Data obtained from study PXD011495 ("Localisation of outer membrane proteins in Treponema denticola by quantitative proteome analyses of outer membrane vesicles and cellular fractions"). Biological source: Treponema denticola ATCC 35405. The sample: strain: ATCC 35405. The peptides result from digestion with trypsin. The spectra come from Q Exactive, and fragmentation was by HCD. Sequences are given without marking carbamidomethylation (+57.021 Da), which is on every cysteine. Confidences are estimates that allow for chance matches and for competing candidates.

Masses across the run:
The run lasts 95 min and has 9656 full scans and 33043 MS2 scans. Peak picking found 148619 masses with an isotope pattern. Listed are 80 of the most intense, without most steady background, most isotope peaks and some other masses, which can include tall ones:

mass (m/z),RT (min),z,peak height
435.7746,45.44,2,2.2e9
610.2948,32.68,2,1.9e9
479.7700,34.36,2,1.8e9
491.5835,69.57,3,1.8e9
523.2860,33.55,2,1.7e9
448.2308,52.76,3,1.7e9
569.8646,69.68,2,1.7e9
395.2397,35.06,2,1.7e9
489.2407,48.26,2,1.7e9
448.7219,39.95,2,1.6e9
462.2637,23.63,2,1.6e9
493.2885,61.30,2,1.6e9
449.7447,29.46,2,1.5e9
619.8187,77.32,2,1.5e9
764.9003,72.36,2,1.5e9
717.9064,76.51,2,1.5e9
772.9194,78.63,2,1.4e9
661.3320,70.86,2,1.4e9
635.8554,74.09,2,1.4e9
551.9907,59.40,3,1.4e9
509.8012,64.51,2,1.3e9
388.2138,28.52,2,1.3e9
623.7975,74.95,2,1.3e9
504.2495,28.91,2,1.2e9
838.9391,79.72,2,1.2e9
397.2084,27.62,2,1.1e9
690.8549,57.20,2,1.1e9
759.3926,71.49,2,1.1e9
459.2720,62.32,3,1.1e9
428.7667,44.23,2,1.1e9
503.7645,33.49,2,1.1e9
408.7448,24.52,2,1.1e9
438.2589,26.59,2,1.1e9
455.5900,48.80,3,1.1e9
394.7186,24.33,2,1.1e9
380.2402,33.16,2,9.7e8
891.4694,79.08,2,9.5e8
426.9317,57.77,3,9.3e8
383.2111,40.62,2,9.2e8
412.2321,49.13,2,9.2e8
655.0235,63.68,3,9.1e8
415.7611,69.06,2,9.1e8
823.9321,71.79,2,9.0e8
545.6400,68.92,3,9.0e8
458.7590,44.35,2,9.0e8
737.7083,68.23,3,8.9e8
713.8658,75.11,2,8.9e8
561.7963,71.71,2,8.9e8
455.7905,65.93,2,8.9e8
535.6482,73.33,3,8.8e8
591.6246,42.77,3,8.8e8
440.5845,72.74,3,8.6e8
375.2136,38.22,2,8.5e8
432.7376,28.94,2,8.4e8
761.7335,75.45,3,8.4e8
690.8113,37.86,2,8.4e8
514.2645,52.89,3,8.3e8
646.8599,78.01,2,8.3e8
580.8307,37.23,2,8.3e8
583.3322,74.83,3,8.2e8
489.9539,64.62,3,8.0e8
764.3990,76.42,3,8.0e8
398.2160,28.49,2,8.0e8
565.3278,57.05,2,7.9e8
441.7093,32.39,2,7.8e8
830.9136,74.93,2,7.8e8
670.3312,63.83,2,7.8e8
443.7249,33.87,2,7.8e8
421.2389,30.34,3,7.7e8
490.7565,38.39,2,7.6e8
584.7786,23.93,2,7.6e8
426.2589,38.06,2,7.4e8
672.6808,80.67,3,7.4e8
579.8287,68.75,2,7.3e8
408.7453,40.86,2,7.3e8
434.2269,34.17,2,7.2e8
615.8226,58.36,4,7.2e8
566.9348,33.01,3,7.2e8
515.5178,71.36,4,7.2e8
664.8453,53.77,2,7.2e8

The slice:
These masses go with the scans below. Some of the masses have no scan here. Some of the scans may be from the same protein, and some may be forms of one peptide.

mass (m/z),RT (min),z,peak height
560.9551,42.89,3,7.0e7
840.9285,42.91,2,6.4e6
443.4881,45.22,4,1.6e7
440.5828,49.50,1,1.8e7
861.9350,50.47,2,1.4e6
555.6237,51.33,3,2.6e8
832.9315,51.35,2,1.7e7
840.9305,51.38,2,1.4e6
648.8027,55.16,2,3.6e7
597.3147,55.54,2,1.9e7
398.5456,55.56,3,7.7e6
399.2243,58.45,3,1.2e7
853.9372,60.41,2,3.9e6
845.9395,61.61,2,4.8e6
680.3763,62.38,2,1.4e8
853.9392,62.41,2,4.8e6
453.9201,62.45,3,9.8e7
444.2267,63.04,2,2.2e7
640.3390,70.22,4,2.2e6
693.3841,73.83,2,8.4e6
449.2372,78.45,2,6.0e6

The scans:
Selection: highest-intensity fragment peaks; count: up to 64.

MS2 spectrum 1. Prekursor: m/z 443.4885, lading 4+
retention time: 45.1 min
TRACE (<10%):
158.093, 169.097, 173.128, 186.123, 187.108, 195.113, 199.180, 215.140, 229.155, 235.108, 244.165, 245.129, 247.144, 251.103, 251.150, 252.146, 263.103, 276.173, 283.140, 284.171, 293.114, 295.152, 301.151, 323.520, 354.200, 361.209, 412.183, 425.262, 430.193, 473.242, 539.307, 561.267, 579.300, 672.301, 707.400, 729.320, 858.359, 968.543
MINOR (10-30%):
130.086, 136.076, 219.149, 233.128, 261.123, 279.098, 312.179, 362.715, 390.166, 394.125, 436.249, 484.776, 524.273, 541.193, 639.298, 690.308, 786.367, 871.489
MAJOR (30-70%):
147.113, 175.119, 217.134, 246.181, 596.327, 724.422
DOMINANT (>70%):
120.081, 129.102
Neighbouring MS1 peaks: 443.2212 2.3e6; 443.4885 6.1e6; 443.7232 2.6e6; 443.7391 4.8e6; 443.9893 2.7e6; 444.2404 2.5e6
Fragment annotation: y1 +R (175.119) | y2 +H (312.179) | y3 +I (425.262) | y4 +N (539.307) | y5 +G (596.327) | y6 +K (724.422) | y6++ (362.715) | y7 +F (871.489) | y7++ (436.249) | y8 +P (968.543) | y8++ (484.776) | y8+++ (323.520) | b3 +DGK (301.151) | b5 +PY (561.267) | b6 +E (690.308) | y1-NH3 (158.093) | y2-NH3 (295.152) | y5-NH3 (579.300) | y6-NH3 (707.400) | y6-NH3++ (354.200) | b3-H2O (283.140) | b6-H2O (672.301) | b7-NH3 (786.367) | internal GK (186.123) | internal PF-CO (217.134) | internal PY-CO (233.128) | internal PF (245.129) | internal IH (251.150) | internal PY (261.123) | internal FK (276.173) | internal YE (293.114) | internal PYE (390.166) | imm(F) (120.081) | imm(Y) (136.076)
Candidate sequences:
#1 DGKPYEIPFKGNIHR (prob. 0.99)

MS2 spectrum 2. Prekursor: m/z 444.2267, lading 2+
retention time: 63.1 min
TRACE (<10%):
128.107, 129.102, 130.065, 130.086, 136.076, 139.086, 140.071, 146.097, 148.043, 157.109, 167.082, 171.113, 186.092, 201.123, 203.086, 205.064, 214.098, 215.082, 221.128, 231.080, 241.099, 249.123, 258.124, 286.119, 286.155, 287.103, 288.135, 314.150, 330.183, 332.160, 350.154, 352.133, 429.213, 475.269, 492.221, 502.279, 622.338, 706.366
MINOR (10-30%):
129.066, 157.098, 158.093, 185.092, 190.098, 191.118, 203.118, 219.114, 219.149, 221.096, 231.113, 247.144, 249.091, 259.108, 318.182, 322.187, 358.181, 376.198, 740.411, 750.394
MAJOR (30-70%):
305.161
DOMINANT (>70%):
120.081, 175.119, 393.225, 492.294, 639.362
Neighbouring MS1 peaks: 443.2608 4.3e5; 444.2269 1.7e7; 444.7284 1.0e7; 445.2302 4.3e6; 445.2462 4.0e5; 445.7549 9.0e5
Fragment annotation: y1 +R (175.119) | y2 +F (322.187) | y3 +A (393.225) | y4 +V (492.294) | y5 +F (639.362) | y6 +T (740.411) | b2 +M(ox)T (249.091) | y1-H2O (157.109) | y1-NH3 (158.093) | y2-NH3 (305.161) | y3-NH3 (376.198) | y4-NH3 (475.269) | y5-NH3 (622.338) | b2-CH4SO (185.092) | b2-H2O (231.080) | b3-CH4SO (332.160) | a2 (221.096) | internal VA (171.113) | internal AF-CO (191.118) | internal AF (219.114) | internal FV-CO (219.149) | internal TF-CO (221.128) | internal TF-H2O (231.113) | internal FV (247.144) | internal TF (249.123) | internal FVA (318.182) | imm(F) (120.081)
Candidate sequences:
#1 M(ox)TFVAFR (prob. 0.99)

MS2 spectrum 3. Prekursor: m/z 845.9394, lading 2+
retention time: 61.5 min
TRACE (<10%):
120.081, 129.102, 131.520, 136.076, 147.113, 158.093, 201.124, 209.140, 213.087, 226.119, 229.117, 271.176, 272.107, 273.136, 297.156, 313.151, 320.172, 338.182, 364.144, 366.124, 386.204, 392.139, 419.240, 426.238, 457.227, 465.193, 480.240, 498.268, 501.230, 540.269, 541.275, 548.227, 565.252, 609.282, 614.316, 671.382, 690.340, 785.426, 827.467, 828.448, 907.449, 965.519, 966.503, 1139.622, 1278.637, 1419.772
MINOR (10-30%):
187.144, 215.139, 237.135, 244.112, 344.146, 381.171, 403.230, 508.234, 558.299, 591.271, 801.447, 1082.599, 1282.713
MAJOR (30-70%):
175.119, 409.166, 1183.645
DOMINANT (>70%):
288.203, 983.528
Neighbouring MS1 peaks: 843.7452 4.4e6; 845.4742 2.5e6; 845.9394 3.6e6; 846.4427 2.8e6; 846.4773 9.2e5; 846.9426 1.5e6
Fragment annotation: y1 +R (175.119) | y5 (558.299) | y6 +I (671.382) | y7 +N (785.426) | y9 +PT (983.528) | y10 +V (1082.599) | y11 +T (1183.645) | y12 +V (1282.713) | y13 +H (1419.772) | b2 +(+26)-NM (272.107) | b3 +H (409.166) | b4 +V (508.234) | b5 +T (609.282) | y1-NH3 (158.093) | y5-NH3 (541.275) | y9-H2O (965.519) | y9-NH3 (966.503) | b3-NH3 (392.139) | b5-H2O (591.271) | b6-H2O (690.340) | a2 (244.112) | a3 (381.171) | a4 (480.240) | internal VT (201.124) | internal HV-CO (209.140) | internal PQ (226.119) | internal HV (237.135) | internal PQA (297.156) | internal PTN (313.151) | internal HVT-H2O (320.172) | internal HVT (338.182) | internal PTNI (426.238)
Candidate sequences:
#1 (+26)-NMHVTVPTNIPQASR (prob. 0.90)

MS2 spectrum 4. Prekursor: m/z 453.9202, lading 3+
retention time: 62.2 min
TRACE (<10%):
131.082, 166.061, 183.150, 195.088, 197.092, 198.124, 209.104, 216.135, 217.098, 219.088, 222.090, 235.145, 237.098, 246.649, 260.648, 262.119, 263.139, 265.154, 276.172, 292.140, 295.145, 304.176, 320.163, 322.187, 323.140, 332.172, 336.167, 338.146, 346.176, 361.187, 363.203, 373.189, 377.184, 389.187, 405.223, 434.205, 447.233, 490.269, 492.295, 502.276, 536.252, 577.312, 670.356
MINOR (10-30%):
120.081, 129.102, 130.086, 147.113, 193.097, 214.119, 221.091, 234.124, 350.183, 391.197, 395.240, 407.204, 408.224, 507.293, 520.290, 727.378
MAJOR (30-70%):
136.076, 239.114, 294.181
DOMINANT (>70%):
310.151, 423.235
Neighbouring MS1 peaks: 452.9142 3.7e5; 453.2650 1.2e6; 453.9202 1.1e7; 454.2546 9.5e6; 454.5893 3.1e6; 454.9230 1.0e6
Fragment annotation: y1 +K (147.113) | y2 +F (294.181) | y3 +N (408.224) | y4 +V (507.293) | y5 +Y (670.356) | y6 +G (727.378) | b2 +TH (239.114) | b3 +A (310.151) | b4 +L (423.235) | b5 +P (520.290) | b5++ (260.648) | y1-H2O (129.102) | y1-NH3 (130.086) | y2-H2O (276.172) | y3-NH3 (391.197) | y4-NH3 (490.269) | b3-H2O (292.140) | b4-H2O (405.223) | b5-H2O (502.276) | a4 (395.240) | a5 (492.295) | internal GY-CO (193.097) | internal HA (209.104) | internal VN (214.119) | internal GY (221.091) | internal NF-CO (234.124) | internal YV-CO (235.145) | internal NF (262.119) | internal YV (263.139) | internal GYV (320.163) | internal HAL (322.187) | internal VNF (361.187) | internal YVN (377.184) | internal GYVN (434.205) | imm(F) (120.081) | imm(Y) (136.076)
Candidate sequences:
#1 THALPLGYVNFK (prob. 0.99)

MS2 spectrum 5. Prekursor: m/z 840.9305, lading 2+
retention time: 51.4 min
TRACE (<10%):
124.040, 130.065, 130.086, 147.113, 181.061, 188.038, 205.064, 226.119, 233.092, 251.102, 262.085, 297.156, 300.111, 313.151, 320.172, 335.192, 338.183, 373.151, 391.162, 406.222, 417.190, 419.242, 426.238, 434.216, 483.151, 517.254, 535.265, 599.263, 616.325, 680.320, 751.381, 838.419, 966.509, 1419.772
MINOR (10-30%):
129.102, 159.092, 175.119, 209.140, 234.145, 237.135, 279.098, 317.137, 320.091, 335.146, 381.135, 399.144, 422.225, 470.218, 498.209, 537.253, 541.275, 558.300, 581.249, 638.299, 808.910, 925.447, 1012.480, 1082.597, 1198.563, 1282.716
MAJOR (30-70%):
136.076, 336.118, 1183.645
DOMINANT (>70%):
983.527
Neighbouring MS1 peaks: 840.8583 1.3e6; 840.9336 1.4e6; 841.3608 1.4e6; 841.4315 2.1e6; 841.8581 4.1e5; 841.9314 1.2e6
Relative to scan 3, the neutral mass is about 10.02 Da lighter. Shared peaks include that scan's y1, y5, y9, y10, y11, y12 and y13. Shifted by that mass: scan 3's b2 to 262.085, b3 to 399.144, b4 to 498.209, b5 to 599.263.
Fragment annotation: y1 +R (175.119) | y5 (558.300) | y9 (983.527) | y10 +V (1082.597) | y11 +T (1183.645) | y12 +V (1282.716) | y13 +H (1419.772) | b2 +NM(ox) (262.085) | b3 +H (399.144) | b4 +V (498.209) | b5 +T (599.263) | y5-NH3 (541.275) | y9-NH3 (966.509) | b3-CH4SO (335.146) | b3-H2O (381.135) | b4-CH4SO (434.216) | b5-CH4SO (535.265) | b5-H2O (581.249) | b6-H2O (680.320) | a4 (470.218) | internal HV-CO (209.140) | internal PQ (226.119) | internal HV (237.135) | internal PQA (297.156) | internal PTN (313.151) | internal HVT-H2O (320.172) | internal HVT (338.183) | internal PTNI (426.238)
Candidate sequences:
#1 NM(ox)HVTVPTNIPQASR (prob. 0.99)
Further peaks fit a co-eluting peptide: YDGM(ox)WSSSLTDSTSK [z=2] - y1 (147.113) | y2 (234.145) | b2 (279.098) | y3 (335.192) | b3 (336.118) | y4 (422.225) | y5 (537.253) | y6 (638.299) | y7 (751.381) | y8 (838.419) | y9 (925.447) | y10 (1012.480) | y11 (1198.563)

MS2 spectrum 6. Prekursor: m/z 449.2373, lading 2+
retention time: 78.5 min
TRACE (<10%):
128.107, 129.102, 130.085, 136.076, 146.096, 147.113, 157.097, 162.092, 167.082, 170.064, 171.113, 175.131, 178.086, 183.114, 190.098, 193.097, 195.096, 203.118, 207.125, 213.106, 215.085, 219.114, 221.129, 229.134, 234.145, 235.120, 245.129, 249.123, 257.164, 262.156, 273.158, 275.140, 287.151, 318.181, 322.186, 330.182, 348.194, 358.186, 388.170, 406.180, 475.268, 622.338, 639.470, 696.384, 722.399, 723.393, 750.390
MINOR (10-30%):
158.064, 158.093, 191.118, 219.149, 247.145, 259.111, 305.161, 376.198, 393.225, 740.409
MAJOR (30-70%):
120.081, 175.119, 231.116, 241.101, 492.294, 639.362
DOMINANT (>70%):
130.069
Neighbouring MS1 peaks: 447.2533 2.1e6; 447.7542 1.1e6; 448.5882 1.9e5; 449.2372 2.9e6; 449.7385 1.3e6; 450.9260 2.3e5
Relative to scan 2, the neutral mass is about 10.02 Da heavier. Recurring here: that scan's y1, y2, y3, y4, y5 and y6. Moved by the same mass: scan 2's b2 to 259.111.
Fragment annotation: y1 +R (175.119) | y2 +F (322.186) | y3 +A (393.225) | y4 +V (492.294) | y5 +F (639.362) | y6 +T (740.409) | b1 +(+26)-M (158.064) | b2 +T (259.111) | b3 +F (406.180) | y1-NH3 (158.093) | y2-NH3 (305.161) | y3-NH3 (376.198) | y4-NH3 (475.268) | y5-NH3 (622.338) | y6-H2O (722.399) | b2-H2O (241.101) | b3-H2O (388.170) | a1 (130.069) | a2 (231.116) | internal VA (171.113) | internal AF-CO (191.118) | internal AF (219.114) | internal FV-CO (219.149) | internal TF-CO (221.129) | internal FV (247.145) | internal TF (249.123) | internal FVA (318.181) | internal TFV-H2O (330.182) | internal TFV (348.194) | imm(F) (120.081)
Candidate sequences:
#1 (+26)-MTFVAFR (prob. 0.90)

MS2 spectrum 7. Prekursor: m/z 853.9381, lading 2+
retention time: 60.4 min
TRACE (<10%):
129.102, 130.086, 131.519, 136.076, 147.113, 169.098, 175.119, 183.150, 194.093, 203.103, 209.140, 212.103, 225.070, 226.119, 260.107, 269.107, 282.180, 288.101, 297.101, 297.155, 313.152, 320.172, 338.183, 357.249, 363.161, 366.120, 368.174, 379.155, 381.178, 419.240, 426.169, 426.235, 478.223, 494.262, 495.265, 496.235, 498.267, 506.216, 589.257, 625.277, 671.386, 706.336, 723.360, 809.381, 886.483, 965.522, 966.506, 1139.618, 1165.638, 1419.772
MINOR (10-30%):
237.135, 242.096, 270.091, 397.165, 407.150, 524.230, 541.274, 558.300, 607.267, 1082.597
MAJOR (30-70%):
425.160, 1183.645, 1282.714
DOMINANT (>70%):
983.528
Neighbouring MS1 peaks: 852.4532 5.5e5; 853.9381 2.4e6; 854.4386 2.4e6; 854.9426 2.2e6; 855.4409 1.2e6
Relative to scan 3, this peptide measures about 16.00 Da heavier. Shared peaks include scan 3's y1, y5, y6, y9, y10, y11, y12 and y13. Shifted by that mass: that scan's b2 to 288.101, b3 to 425.160, b4 to 524.230, b5 to 625.277.
Fragment annotation: y1 +R (175.119) | y5 (558.300) | y6 +I (671.386) | y8 +TN (886.483) | y9 +P (983.528) | y10 +V (1082.597) | y11 +T (1183.645) | y12 +V (1282.714) | y13 +H (1419.772) | b2 +(+26)-NM(ox) (288.101) | b3 +H (425.160) | b4 +V (524.230) | b5 +T (625.277) | b13++ (723.360) | y5-NH3 (541.274) | y9-H2O (965.522) | y9-NH3 (966.506) | y11-H2O (1165.638) | b2-H2O (270.091) | b3-H2O (407.150) | b4-H2O (506.216) | b5-H2O (607.267) | b6-H2O (706.336) | a2 (260.107) | a3 (397.165) | a4 (496.235) | internal HV-CO (209.140) | internal PQ (226.119) | internal HV (237.135) | internal PQA (297.155) | internal PTN (313.152) | internal HVT-H2O (320.172) | internal HVT (338.183) | internal PTNI (426.235)
Candidate sequences:
#1 (+26)-NM(ox)HVTVPTNIPQASR (prob. 0.85)

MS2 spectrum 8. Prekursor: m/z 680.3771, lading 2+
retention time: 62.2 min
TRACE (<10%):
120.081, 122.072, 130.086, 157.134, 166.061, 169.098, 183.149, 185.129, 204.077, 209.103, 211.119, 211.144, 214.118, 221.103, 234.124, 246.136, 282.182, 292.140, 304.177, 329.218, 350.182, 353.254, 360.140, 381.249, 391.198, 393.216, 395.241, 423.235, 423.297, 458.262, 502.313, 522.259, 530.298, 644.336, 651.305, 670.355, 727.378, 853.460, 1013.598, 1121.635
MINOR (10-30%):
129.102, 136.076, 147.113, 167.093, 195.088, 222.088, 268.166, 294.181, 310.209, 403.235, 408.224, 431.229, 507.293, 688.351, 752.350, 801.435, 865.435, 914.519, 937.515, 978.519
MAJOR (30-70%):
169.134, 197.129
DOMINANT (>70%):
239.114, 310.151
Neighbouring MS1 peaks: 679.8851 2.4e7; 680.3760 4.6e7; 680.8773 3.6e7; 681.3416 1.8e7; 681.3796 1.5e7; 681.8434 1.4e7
Same neutral mass as scan 4, at another charge and at about the same time. Recurring here: scan 4's b3, b4, y1, y2, y3, y4, y5 and y6.
Fragment annotation: y1 +K (147.113) | y2 +F (294.181) | y3 +N (408.224) | y4 +V (507.293) | y5 +Y (670.355) | y6 +G (727.378) | y8 +PL (937.515) | y10 +AL (1121.635) | b2 +TH (239.114) | b3 +A (310.151) | b4 +L (423.235) | b8 (853.460) | y1-H2O (129.102) | y1-NH3 (130.086) | y3-NH3 (391.198) | b2-H2O (221.103) | b3-H2O (292.140) | a2 (211.119) | a4 (395.241) | internal PLG (268.166) | internal ALP (282.182) | internal LPLG (381.249) | internal PLGY (431.229) | internal PLGYV (530.298) | imm(F) (120.081) | imm(Y) (136.076)
Candidate sequences:
#1 THALPLGYVNFK (prob. 0.99)

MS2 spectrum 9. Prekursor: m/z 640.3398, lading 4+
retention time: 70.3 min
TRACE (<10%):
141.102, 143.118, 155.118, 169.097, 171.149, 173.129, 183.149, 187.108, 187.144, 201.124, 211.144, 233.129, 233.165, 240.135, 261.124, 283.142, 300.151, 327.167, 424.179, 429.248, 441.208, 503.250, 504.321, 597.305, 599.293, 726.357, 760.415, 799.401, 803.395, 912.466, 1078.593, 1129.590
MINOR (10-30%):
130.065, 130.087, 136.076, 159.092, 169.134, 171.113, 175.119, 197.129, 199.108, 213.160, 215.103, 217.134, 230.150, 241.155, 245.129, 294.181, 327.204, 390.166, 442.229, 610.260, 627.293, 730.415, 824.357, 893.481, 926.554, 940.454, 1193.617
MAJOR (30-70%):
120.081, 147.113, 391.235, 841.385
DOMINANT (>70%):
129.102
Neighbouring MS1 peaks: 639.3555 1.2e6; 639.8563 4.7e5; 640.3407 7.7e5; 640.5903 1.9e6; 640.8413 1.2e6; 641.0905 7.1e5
Fragment annotation: y1 +K (147.113) | y2 +F (294.181) | y3 +P (391.235) | y4 +I (504.321) | y7 +PYE (893.481) | y9 +GK (1078.593) | y10 +D (1193.617) | y13++ +PTK (760.415) | b1 +(+26)-K (155.118) | b3 +GD (327.167) | b4 +N (441.208) | b5 +W (627.293) | b6 +V (726.357) | b7 +D (841.385) | b8 +V (940.454) | y1-H2O (129.102) | y1-NH3 (130.087) | b4-NH3 (424.179) | b5-NH3 (610.260) | b7-NH3 (824.357) | a5 (599.293) | internal VP-CO (169.134) | internal PT-CO (171.113) | internal IP-CO (183.149) | internal VD-CO (187.108) | internal VP (197.129) | internal PT (199.108) | internal IP (211.144) | internal VD (215.103) | internal PF-CO (217.134) | internal TK (230.150) | internal PY-CO (233.129) | internal PF (245.129) | internal PY (261.124) | internal PTK (327.204) | internal PYE (390.166) | internal KDGK (429.248) | internal PTKD (442.229) | internal PYEI (503.250) | imm(F) (120.081) | imm(Y) (136.076) | imm(W) (159.092)
Candidate sequences:
#1 (+26)-KGDNWVDVVPTKDGKPYEIPFK (prob. 0.85)

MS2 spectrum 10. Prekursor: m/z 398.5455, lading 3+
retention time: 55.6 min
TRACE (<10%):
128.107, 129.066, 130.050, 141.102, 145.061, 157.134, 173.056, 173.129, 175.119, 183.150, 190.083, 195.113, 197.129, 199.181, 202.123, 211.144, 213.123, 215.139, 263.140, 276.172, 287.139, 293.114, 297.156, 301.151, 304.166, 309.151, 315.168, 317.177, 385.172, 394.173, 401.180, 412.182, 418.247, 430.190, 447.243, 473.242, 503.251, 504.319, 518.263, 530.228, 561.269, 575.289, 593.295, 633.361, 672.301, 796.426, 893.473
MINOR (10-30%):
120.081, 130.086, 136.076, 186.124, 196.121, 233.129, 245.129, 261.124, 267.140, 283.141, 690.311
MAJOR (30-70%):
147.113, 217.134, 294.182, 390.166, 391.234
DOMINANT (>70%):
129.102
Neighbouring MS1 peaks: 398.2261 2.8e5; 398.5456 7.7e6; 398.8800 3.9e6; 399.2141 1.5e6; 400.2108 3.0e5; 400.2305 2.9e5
Compared with scan 1, the neutral mass is about 577.31 Da lighter. The peaks in common include that scan's b3, b5 and b6. Shifted by that mass, divided by the ion's charge: that scan's y6 to 147.113 (y1 here), y7 to 294.182 (y2 here), y8 to 391.234 (y3 here), y8++ to 196.121 (y3++ here).
Fragment annotation: y1 +K (147.113) | y2 +F (294.182) | y3 +P (391.234) | y3++ (196.121) | y4 +I (504.319) | y5 +E (633.361) | y6 +Y (796.426) | y7 +P (893.473) | y7++ (447.243) | b2 +DG (173.056) | b3 +K (301.151) | b5 +PY (561.269) | b6 +E (690.311) | y1-H2O (129.102) | y1-NH3 (130.086) | y2-H2O (276.172) | b3-H2O (283.141) | b6-H2O (672.301) | a2 (145.061) | internal IP-CO (183.150) | internal GK (186.124) | internal IP (211.144) | internal PF-CO (217.134) | internal PY-CO (233.129) | internal PF (245.129) | internal PY (261.124) | internal YE (293.114) | internal PYE (390.166) | internal PYEI (503.251) | internal KPYE (518.263) | imm(F) (120.081) | imm(Y) (136.076)
Candidate sequences:
#1 DGKPYEIPFK (prob. 0.99)

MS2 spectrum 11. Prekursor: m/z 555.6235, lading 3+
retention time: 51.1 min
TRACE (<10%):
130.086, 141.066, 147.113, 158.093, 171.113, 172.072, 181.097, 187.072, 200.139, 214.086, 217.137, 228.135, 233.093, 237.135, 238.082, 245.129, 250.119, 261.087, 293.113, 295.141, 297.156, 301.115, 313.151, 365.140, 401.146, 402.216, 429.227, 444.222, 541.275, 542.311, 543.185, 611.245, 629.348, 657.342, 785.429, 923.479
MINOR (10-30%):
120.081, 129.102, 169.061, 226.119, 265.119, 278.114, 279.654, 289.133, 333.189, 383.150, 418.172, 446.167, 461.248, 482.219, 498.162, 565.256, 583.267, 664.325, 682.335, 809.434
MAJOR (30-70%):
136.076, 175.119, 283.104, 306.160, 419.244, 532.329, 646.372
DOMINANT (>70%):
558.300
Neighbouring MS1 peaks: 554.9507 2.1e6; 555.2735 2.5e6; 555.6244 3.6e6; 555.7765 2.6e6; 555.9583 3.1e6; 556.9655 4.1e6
Relative to scan 5, this peptide measures about 16.00 Da lighter. Shared peaks include that scan's y1 and y5. Moved by the same mass: scan 5's b3 to 383.150, b4 to 482.219, b5 to 583.267.
Fragment annotation: y1 +R (175.119) | y3 +AS (333.189) | y4 +Q (461.248) | y5 +P (558.300) | y5++ (279.654) | y7 +NI (785.429) | b3 +NMH (383.150) | b4 +V (482.219) | b5 +T (583.267) | b6 +V (682.335) | y1-NH3 (158.093) | y4-NH3 (444.222) | y5-NH3 (541.275) | b3-H2O (365.140) | b5-H2O (565.256) | b6-H2O (664.325) | internal PTN-H2O (295.141) | internal PQA (297.156) | internal PTN (313.151)
Candidate sequences:
#1 NMHVTVPTNIPQASR (prob. 0.99)
Further peaks fit a co-eluting peptide: EGNYNIIMR [z=2] - b2 (187.072) | b3 (301.115) | y2 (306.160) | y3 (419.244) | y4 (532.329) | y5 (646.372) | y6 (809.434) | y7 (923.479)

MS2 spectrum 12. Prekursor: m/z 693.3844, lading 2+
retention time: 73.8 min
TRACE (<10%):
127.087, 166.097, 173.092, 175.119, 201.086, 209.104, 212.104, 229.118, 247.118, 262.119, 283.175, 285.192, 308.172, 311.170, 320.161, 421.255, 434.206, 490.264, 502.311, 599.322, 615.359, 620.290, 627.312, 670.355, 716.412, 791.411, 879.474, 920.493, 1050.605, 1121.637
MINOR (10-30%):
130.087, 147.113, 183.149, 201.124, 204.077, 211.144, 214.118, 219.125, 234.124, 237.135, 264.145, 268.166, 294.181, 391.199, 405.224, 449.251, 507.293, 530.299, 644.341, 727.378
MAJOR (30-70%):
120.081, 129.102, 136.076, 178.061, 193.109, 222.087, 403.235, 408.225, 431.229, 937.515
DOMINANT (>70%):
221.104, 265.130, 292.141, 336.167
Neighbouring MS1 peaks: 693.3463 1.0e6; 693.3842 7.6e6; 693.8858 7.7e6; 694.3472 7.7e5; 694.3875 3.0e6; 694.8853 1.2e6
Compared with scan 8, this peptide measures about 26.01 Da heavier. Recurring here: scan 8's y1, y2, y3, y4, y5, y6, y8 and y10. Shifted by that mass: scan 8's b2 to 265.130, b3 to 336.167, b4 to 449.251, b8 to 879.474.
Fragment annotation: y1 +K (147.113) | y2 +F (294.181) | y3 +N (408.225) | y4 +V (507.293) | y5 +Y (670.355) | y6 +G (727.378) | y8 +PL (937.515) | y9 +L (1050.605) | y10 +A (1121.637) | b2 +(+26)-TH (265.130) | b3 +A (336.167) | b4 +L (449.251) | b7 +PLG (716.412) | b8 +Y (879.474) | y1-H2O (129.102) | y1-NH3 (130.087) | y3-NH3 (391.199) | y4-NH3 (490.264) | y8-NH3 (920.493) | b2-H2O (247.118) | a2 (237.135) | a3 (308.172) | a4 (421.255) | internal LP-CO (183.149) | internal HA (209.104) | internal LP (211.144) | internal VN (214.118) | internal NF-CO (234.124) | internal NF (262.119) | internal PLG (268.166) | internal GYV (320.161) | internal PLGY (431.229) | internal GYVN (434.206) | internal PLGYV (530.299) | internal PLGYVN (644.341) | imm(F) (120.081) | imm(Y) (136.076)
Candidate sequences:
#1 (+26)-THALPLGYVNFK (prob. 0.90)

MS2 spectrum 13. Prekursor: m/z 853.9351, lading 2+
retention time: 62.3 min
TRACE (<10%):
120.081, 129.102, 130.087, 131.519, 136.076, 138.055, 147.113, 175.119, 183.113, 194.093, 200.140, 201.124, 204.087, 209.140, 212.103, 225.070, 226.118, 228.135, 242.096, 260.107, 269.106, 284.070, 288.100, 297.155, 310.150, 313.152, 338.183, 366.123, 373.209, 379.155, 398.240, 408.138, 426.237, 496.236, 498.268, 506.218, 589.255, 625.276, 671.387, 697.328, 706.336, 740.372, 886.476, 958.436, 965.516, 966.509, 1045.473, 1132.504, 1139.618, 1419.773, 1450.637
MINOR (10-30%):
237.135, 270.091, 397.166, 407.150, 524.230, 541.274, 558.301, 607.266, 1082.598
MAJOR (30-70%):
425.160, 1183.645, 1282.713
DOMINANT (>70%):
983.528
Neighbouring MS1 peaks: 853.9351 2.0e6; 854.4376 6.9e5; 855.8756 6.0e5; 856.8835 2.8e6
Relative to scan 11, the neutral mass is about 42.01 Da heavier. The peaks in common include that scan's y1 and y5. Moved by the same mass: that scan's b3 to 425.160, b4 to 524.230, b5 to 625.276.
Fragment annotation: y1 +R (175.119) | y5 (558.301) | y6 +I (671.387) | y8 +TN (886.476) | y9 +P (983.528) | y10 +V (1082.598) | y11 +T (1183.645) | y12 +V (1282.713) | y13 +H (1419.773) | b2 +(ac)-NM (288.100) | b3 +H (425.160) | b4 +V (524.230) | b5 +T (625.276) | y5-NH3 (541.274) | y9-H2O (965.516) | y9-NH3 (966.509) | b2-H2O (270.091) | b3-H2O (407.150) | b3-NH3 (408.138) | b4-H2O (506.218) | b5-H2O (607.266) | b6-H2O (706.336) | a2 (260.107) | a3 (397.166) | a4 (496.236) | internal VT-H2O (183.113) | internal NI-CO (200.140) | internal VT (201.124) | internal HV-CO (209.140) | internal PQ (226.118) | internal NI (228.135) | internal HV (237.135) | internal MH (269.106) | internal PQA (297.155) | internal PTN (313.152) | internal HVT (338.183) | internal PTNI (426.237)
Candidate sequences:
#1 (ac)-NMHVTVPTNIPQASR (prob. 0.85)

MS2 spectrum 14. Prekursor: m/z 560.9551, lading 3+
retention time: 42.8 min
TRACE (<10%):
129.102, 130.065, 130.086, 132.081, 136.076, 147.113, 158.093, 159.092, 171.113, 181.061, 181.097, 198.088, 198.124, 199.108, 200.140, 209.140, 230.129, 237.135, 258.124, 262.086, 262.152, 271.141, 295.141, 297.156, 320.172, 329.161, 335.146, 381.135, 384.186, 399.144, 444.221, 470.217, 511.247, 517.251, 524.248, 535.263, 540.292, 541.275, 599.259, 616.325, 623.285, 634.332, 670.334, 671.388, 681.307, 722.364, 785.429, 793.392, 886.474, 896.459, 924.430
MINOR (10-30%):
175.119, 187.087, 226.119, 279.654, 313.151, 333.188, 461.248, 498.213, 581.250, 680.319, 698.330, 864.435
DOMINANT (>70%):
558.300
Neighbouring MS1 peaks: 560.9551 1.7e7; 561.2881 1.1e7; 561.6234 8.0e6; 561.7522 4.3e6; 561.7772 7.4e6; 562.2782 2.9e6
The same neutral mass as scan 5, in a different charge state, but 9 min earlier. Shared peaks include that scan's b2, b3, b4, b5, y1 and y5.
Fragment annotation: y1 +R (175.119) | y2 +S (262.152) | y3 +A (333.188) | y4 +Q (461.248) | y5 +P (558.300) | y5++ (279.654) | y6 +I (671.388) | y7 +N (785.429) | y8 +T (886.474) | b2 +NM(ox) (262.086) | b3 +H (399.144) | b4 +V (498.213) | b5 +T (599.259) | b6 +V (698.330) | y1-NH3 (158.093) | y4-NH3 (444.221) | y5-H2O (540.292) | y5-NH3 (541.275) | y5-NH3++ (271.141) | b2-CH4SO (198.088) | b3-CH4SO (335.146) | b3-H2O (381.135) | b5-CH4SO (535.263) | b5-H2O (581.250) | b6-CH4SO (634.332) | b6-H2O (680.319) | b6-NH3 (681.307) | a4 (470.217) | a6 (670.334) | internal PT-CO (171.113) | internal PT-H2O (181.097) | internal PQ-CO (198.124) | internal PT (199.108) | internal HV-CO (209.140) | internal PQ (226.119) | internal HV (237.135) | internal PTN-H2O (295.141) | internal PQA (297.156) | internal PTN (313.151) | internal PQAS (384.186)
Candidate sequences:
#1 NM(ox)HVTVPTNIPQASR (prob. 0.99)

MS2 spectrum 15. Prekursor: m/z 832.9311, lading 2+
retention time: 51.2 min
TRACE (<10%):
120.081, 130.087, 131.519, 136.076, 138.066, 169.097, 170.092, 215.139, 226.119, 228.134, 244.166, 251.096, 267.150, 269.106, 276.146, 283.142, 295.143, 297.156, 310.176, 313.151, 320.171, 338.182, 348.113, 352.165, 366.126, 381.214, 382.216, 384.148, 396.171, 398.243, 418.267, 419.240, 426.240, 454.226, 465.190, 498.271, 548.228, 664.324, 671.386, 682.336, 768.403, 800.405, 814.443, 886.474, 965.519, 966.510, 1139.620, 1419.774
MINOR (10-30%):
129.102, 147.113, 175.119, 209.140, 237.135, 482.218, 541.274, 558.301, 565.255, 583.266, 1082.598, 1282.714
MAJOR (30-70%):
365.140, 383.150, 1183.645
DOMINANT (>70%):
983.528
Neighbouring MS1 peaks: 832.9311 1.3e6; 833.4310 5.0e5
The same neutral mass as scan 11, in a different charge state and at about the same time. Recurring here: that scan's b3, b4, b5, b6, y1 and y5.
Fragment annotation: y1 +R (175.119) | y5 (558.301) | y6 +I (671.386) | y8 +TN (886.474) | y9 +P (983.528) | y10 +V (1082.598) | y11 +T (1183.645) | y12 +V (1282.714) | y13 +H (1419.774) | b3 +NMH (383.150) | b4 +V (482.218) | b5 +T (583.266) | b6 +V (682.336) | y5-NH3 (541.274) | y7-NH3 (768.403) | y9-H2O (965.519) | y9-NH3 (966.510) | b3-H2O (365.140) | b3-NH3 (366.126) | b4-NH3 (465.190) | b5-H2O (565.255) | b6-H2O (664.324) | a4 (454.226) | internal HV-CO (209.140) | internal PQ (226.119) | internal NI (228.134) | internal HV (237.135) | internal MH (269.106) | internal PTN-H2O (295.143) | internal PQA (297.156) | internal PTN (313.151) | internal HVT-H2O (320.171) | internal HVT (338.182)
Candidate sequences:
#1 NMHVTVPTNIPQASR (prob. 0.99)

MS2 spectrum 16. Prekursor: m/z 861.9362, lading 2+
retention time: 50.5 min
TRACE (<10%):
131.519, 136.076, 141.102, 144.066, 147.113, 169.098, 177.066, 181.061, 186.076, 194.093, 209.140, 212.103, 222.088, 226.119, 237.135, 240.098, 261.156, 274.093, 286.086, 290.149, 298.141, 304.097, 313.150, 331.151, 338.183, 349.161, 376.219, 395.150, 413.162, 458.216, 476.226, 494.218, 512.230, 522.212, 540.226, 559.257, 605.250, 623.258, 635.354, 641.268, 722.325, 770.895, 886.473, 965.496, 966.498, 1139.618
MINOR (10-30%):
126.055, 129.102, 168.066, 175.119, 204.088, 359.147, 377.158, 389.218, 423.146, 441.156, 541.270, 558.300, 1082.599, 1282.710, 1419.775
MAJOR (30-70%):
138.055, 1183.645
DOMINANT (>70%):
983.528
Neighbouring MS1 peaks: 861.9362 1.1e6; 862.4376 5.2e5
Against scan 13, this peptide measures about 16.00 Da heavier. Shared peaks include scan 13's y1, y5, y8, y9, y10, y11, y12 and y13. Moved by the same mass: scan 13's b2 to 304.097, b3 to 441.156, b4 to 540.226, b5 to 641.268.
Fragment annotation: y1 +R (175.119) | y5 (558.300) | y8 +TNI (886.473) | y9 +P (983.528) | y10 +V (1082.599) | y11 +T (1183.645) | y12 +V (1282.710) | y13 +H (1419.775) | b2 +(ac)-NM(ox) (304.097) | b3 +H (441.156) | b4 +V (540.226) | b5 +T (641.268) | y5-NH3 (541.270) | y9-NH3 (966.498) | b2-CH4SO (240.098) | b2-H2O (286.086) | b3-CH4SO (377.158) | b3-H2O (423.146) | b4-CH4SO (476.226) | b4-H2O (522.212) | b5-H2O (623.258) | b6-H2O (722.325) | a3 (413.162) | a4 (512.230) | internal HV-CO (209.140) | internal PQ (226.119) | internal HV (237.135) | internal PTN (313.150) | internal HVT (338.183)
Candidate sequences:
#1 (ac)-NM(ox)HVTVPTNIPQASR (prob. 0.85)

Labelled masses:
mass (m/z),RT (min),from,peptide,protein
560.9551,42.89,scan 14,NM(ox)HVTVPTNIPQASR,"Flagellar filament outer layer protein FlaA, putative (Q73MU9)"
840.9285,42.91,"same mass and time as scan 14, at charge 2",NM(ox)HVTVPTNIPQASR,"Flagellar filament outer layer protein FlaA, putative (Q73MU9)"
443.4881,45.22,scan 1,DGKPYEIPFKGNIHR,"Flagellar filament outer layer protein FlaA, putative (Q73MU9)"
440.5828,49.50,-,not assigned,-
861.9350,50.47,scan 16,(ac)-NM(ox)HVTVPTNIPQASR,"Flagellar filament outer layer protein FlaA, putative (Q73MU9)"
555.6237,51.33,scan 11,NMHVTVPTNIPQASR,"Flagellar filament outer layer protein FlaA, putative (Q73MU9)"
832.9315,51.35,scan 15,NMHVTVPTNIPQASR,"Flagellar filament outer layer protein FlaA, putative (Q73MU9)"
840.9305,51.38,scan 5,NM(ox)HVTVPTNIPQASR,"Flagellar filament outer layer protein FlaA, putative (Q73MU9)"
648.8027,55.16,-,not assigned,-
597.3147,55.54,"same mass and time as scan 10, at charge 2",DGKPYEIPFK,"Flagellar filament outer layer protein FlaA, putative (Q73MU9)"
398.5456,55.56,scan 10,DGKPYEIPFK,"Flagellar filament outer layer protein FlaA, putative (Q73MU9)"
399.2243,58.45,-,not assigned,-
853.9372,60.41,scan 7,(+26)-NM(ox)HVTVPTNIPQASR,"Flagellar filament outer layer protein FlaA, putative (Q73MU9)"
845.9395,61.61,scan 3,(+26)-NMHVTVPTNIPQASR,"Flagellar filament outer layer protein FlaA, putative (Q73MU9)"
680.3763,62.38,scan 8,THALPLGYVNFK,"Flagellar filament outer layer protein FlaA, putative (Q73MU9)"
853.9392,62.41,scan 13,(ac)-NMHVTVPTNIPQASR,"Flagellar filament outer layer protein FlaA, putative (Q73MU9)"
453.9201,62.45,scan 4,THALPLGYVNFK,"Flagellar filament outer layer protein FlaA, putative (Q73MU9)"
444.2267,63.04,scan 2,M(ox)TFVAFR,"Flagellar filament outer layer protein FlaA, putative (Q73MU9)"
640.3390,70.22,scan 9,(+26)-KGDNWVDVVPTKDGKPYEIPFK,"Flagellar filament outer layer protein FlaA, putative (Q73MU9)"
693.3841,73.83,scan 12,(+26)-THALPLGYVNFK,"Flagellar filament outer layer protein FlaA, putative (Q73MU9)"
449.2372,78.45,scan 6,(+26)-MTFVAFR,"Flagellar filament outer layer protein FlaA, putative (Q73MU9)"

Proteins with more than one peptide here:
- Scans 1, 2, 3, 4, 5, 6, 7, 8, 9, 10, 11, 12, 13, 14, 15 and 16: 6 peptides of Flagellar filament outer layer protein FlaA, putative (TDE_1408, Q73MU9). These scans cover residues 96-122, 147-158, 162-176 and 184-190 of its 236 residues.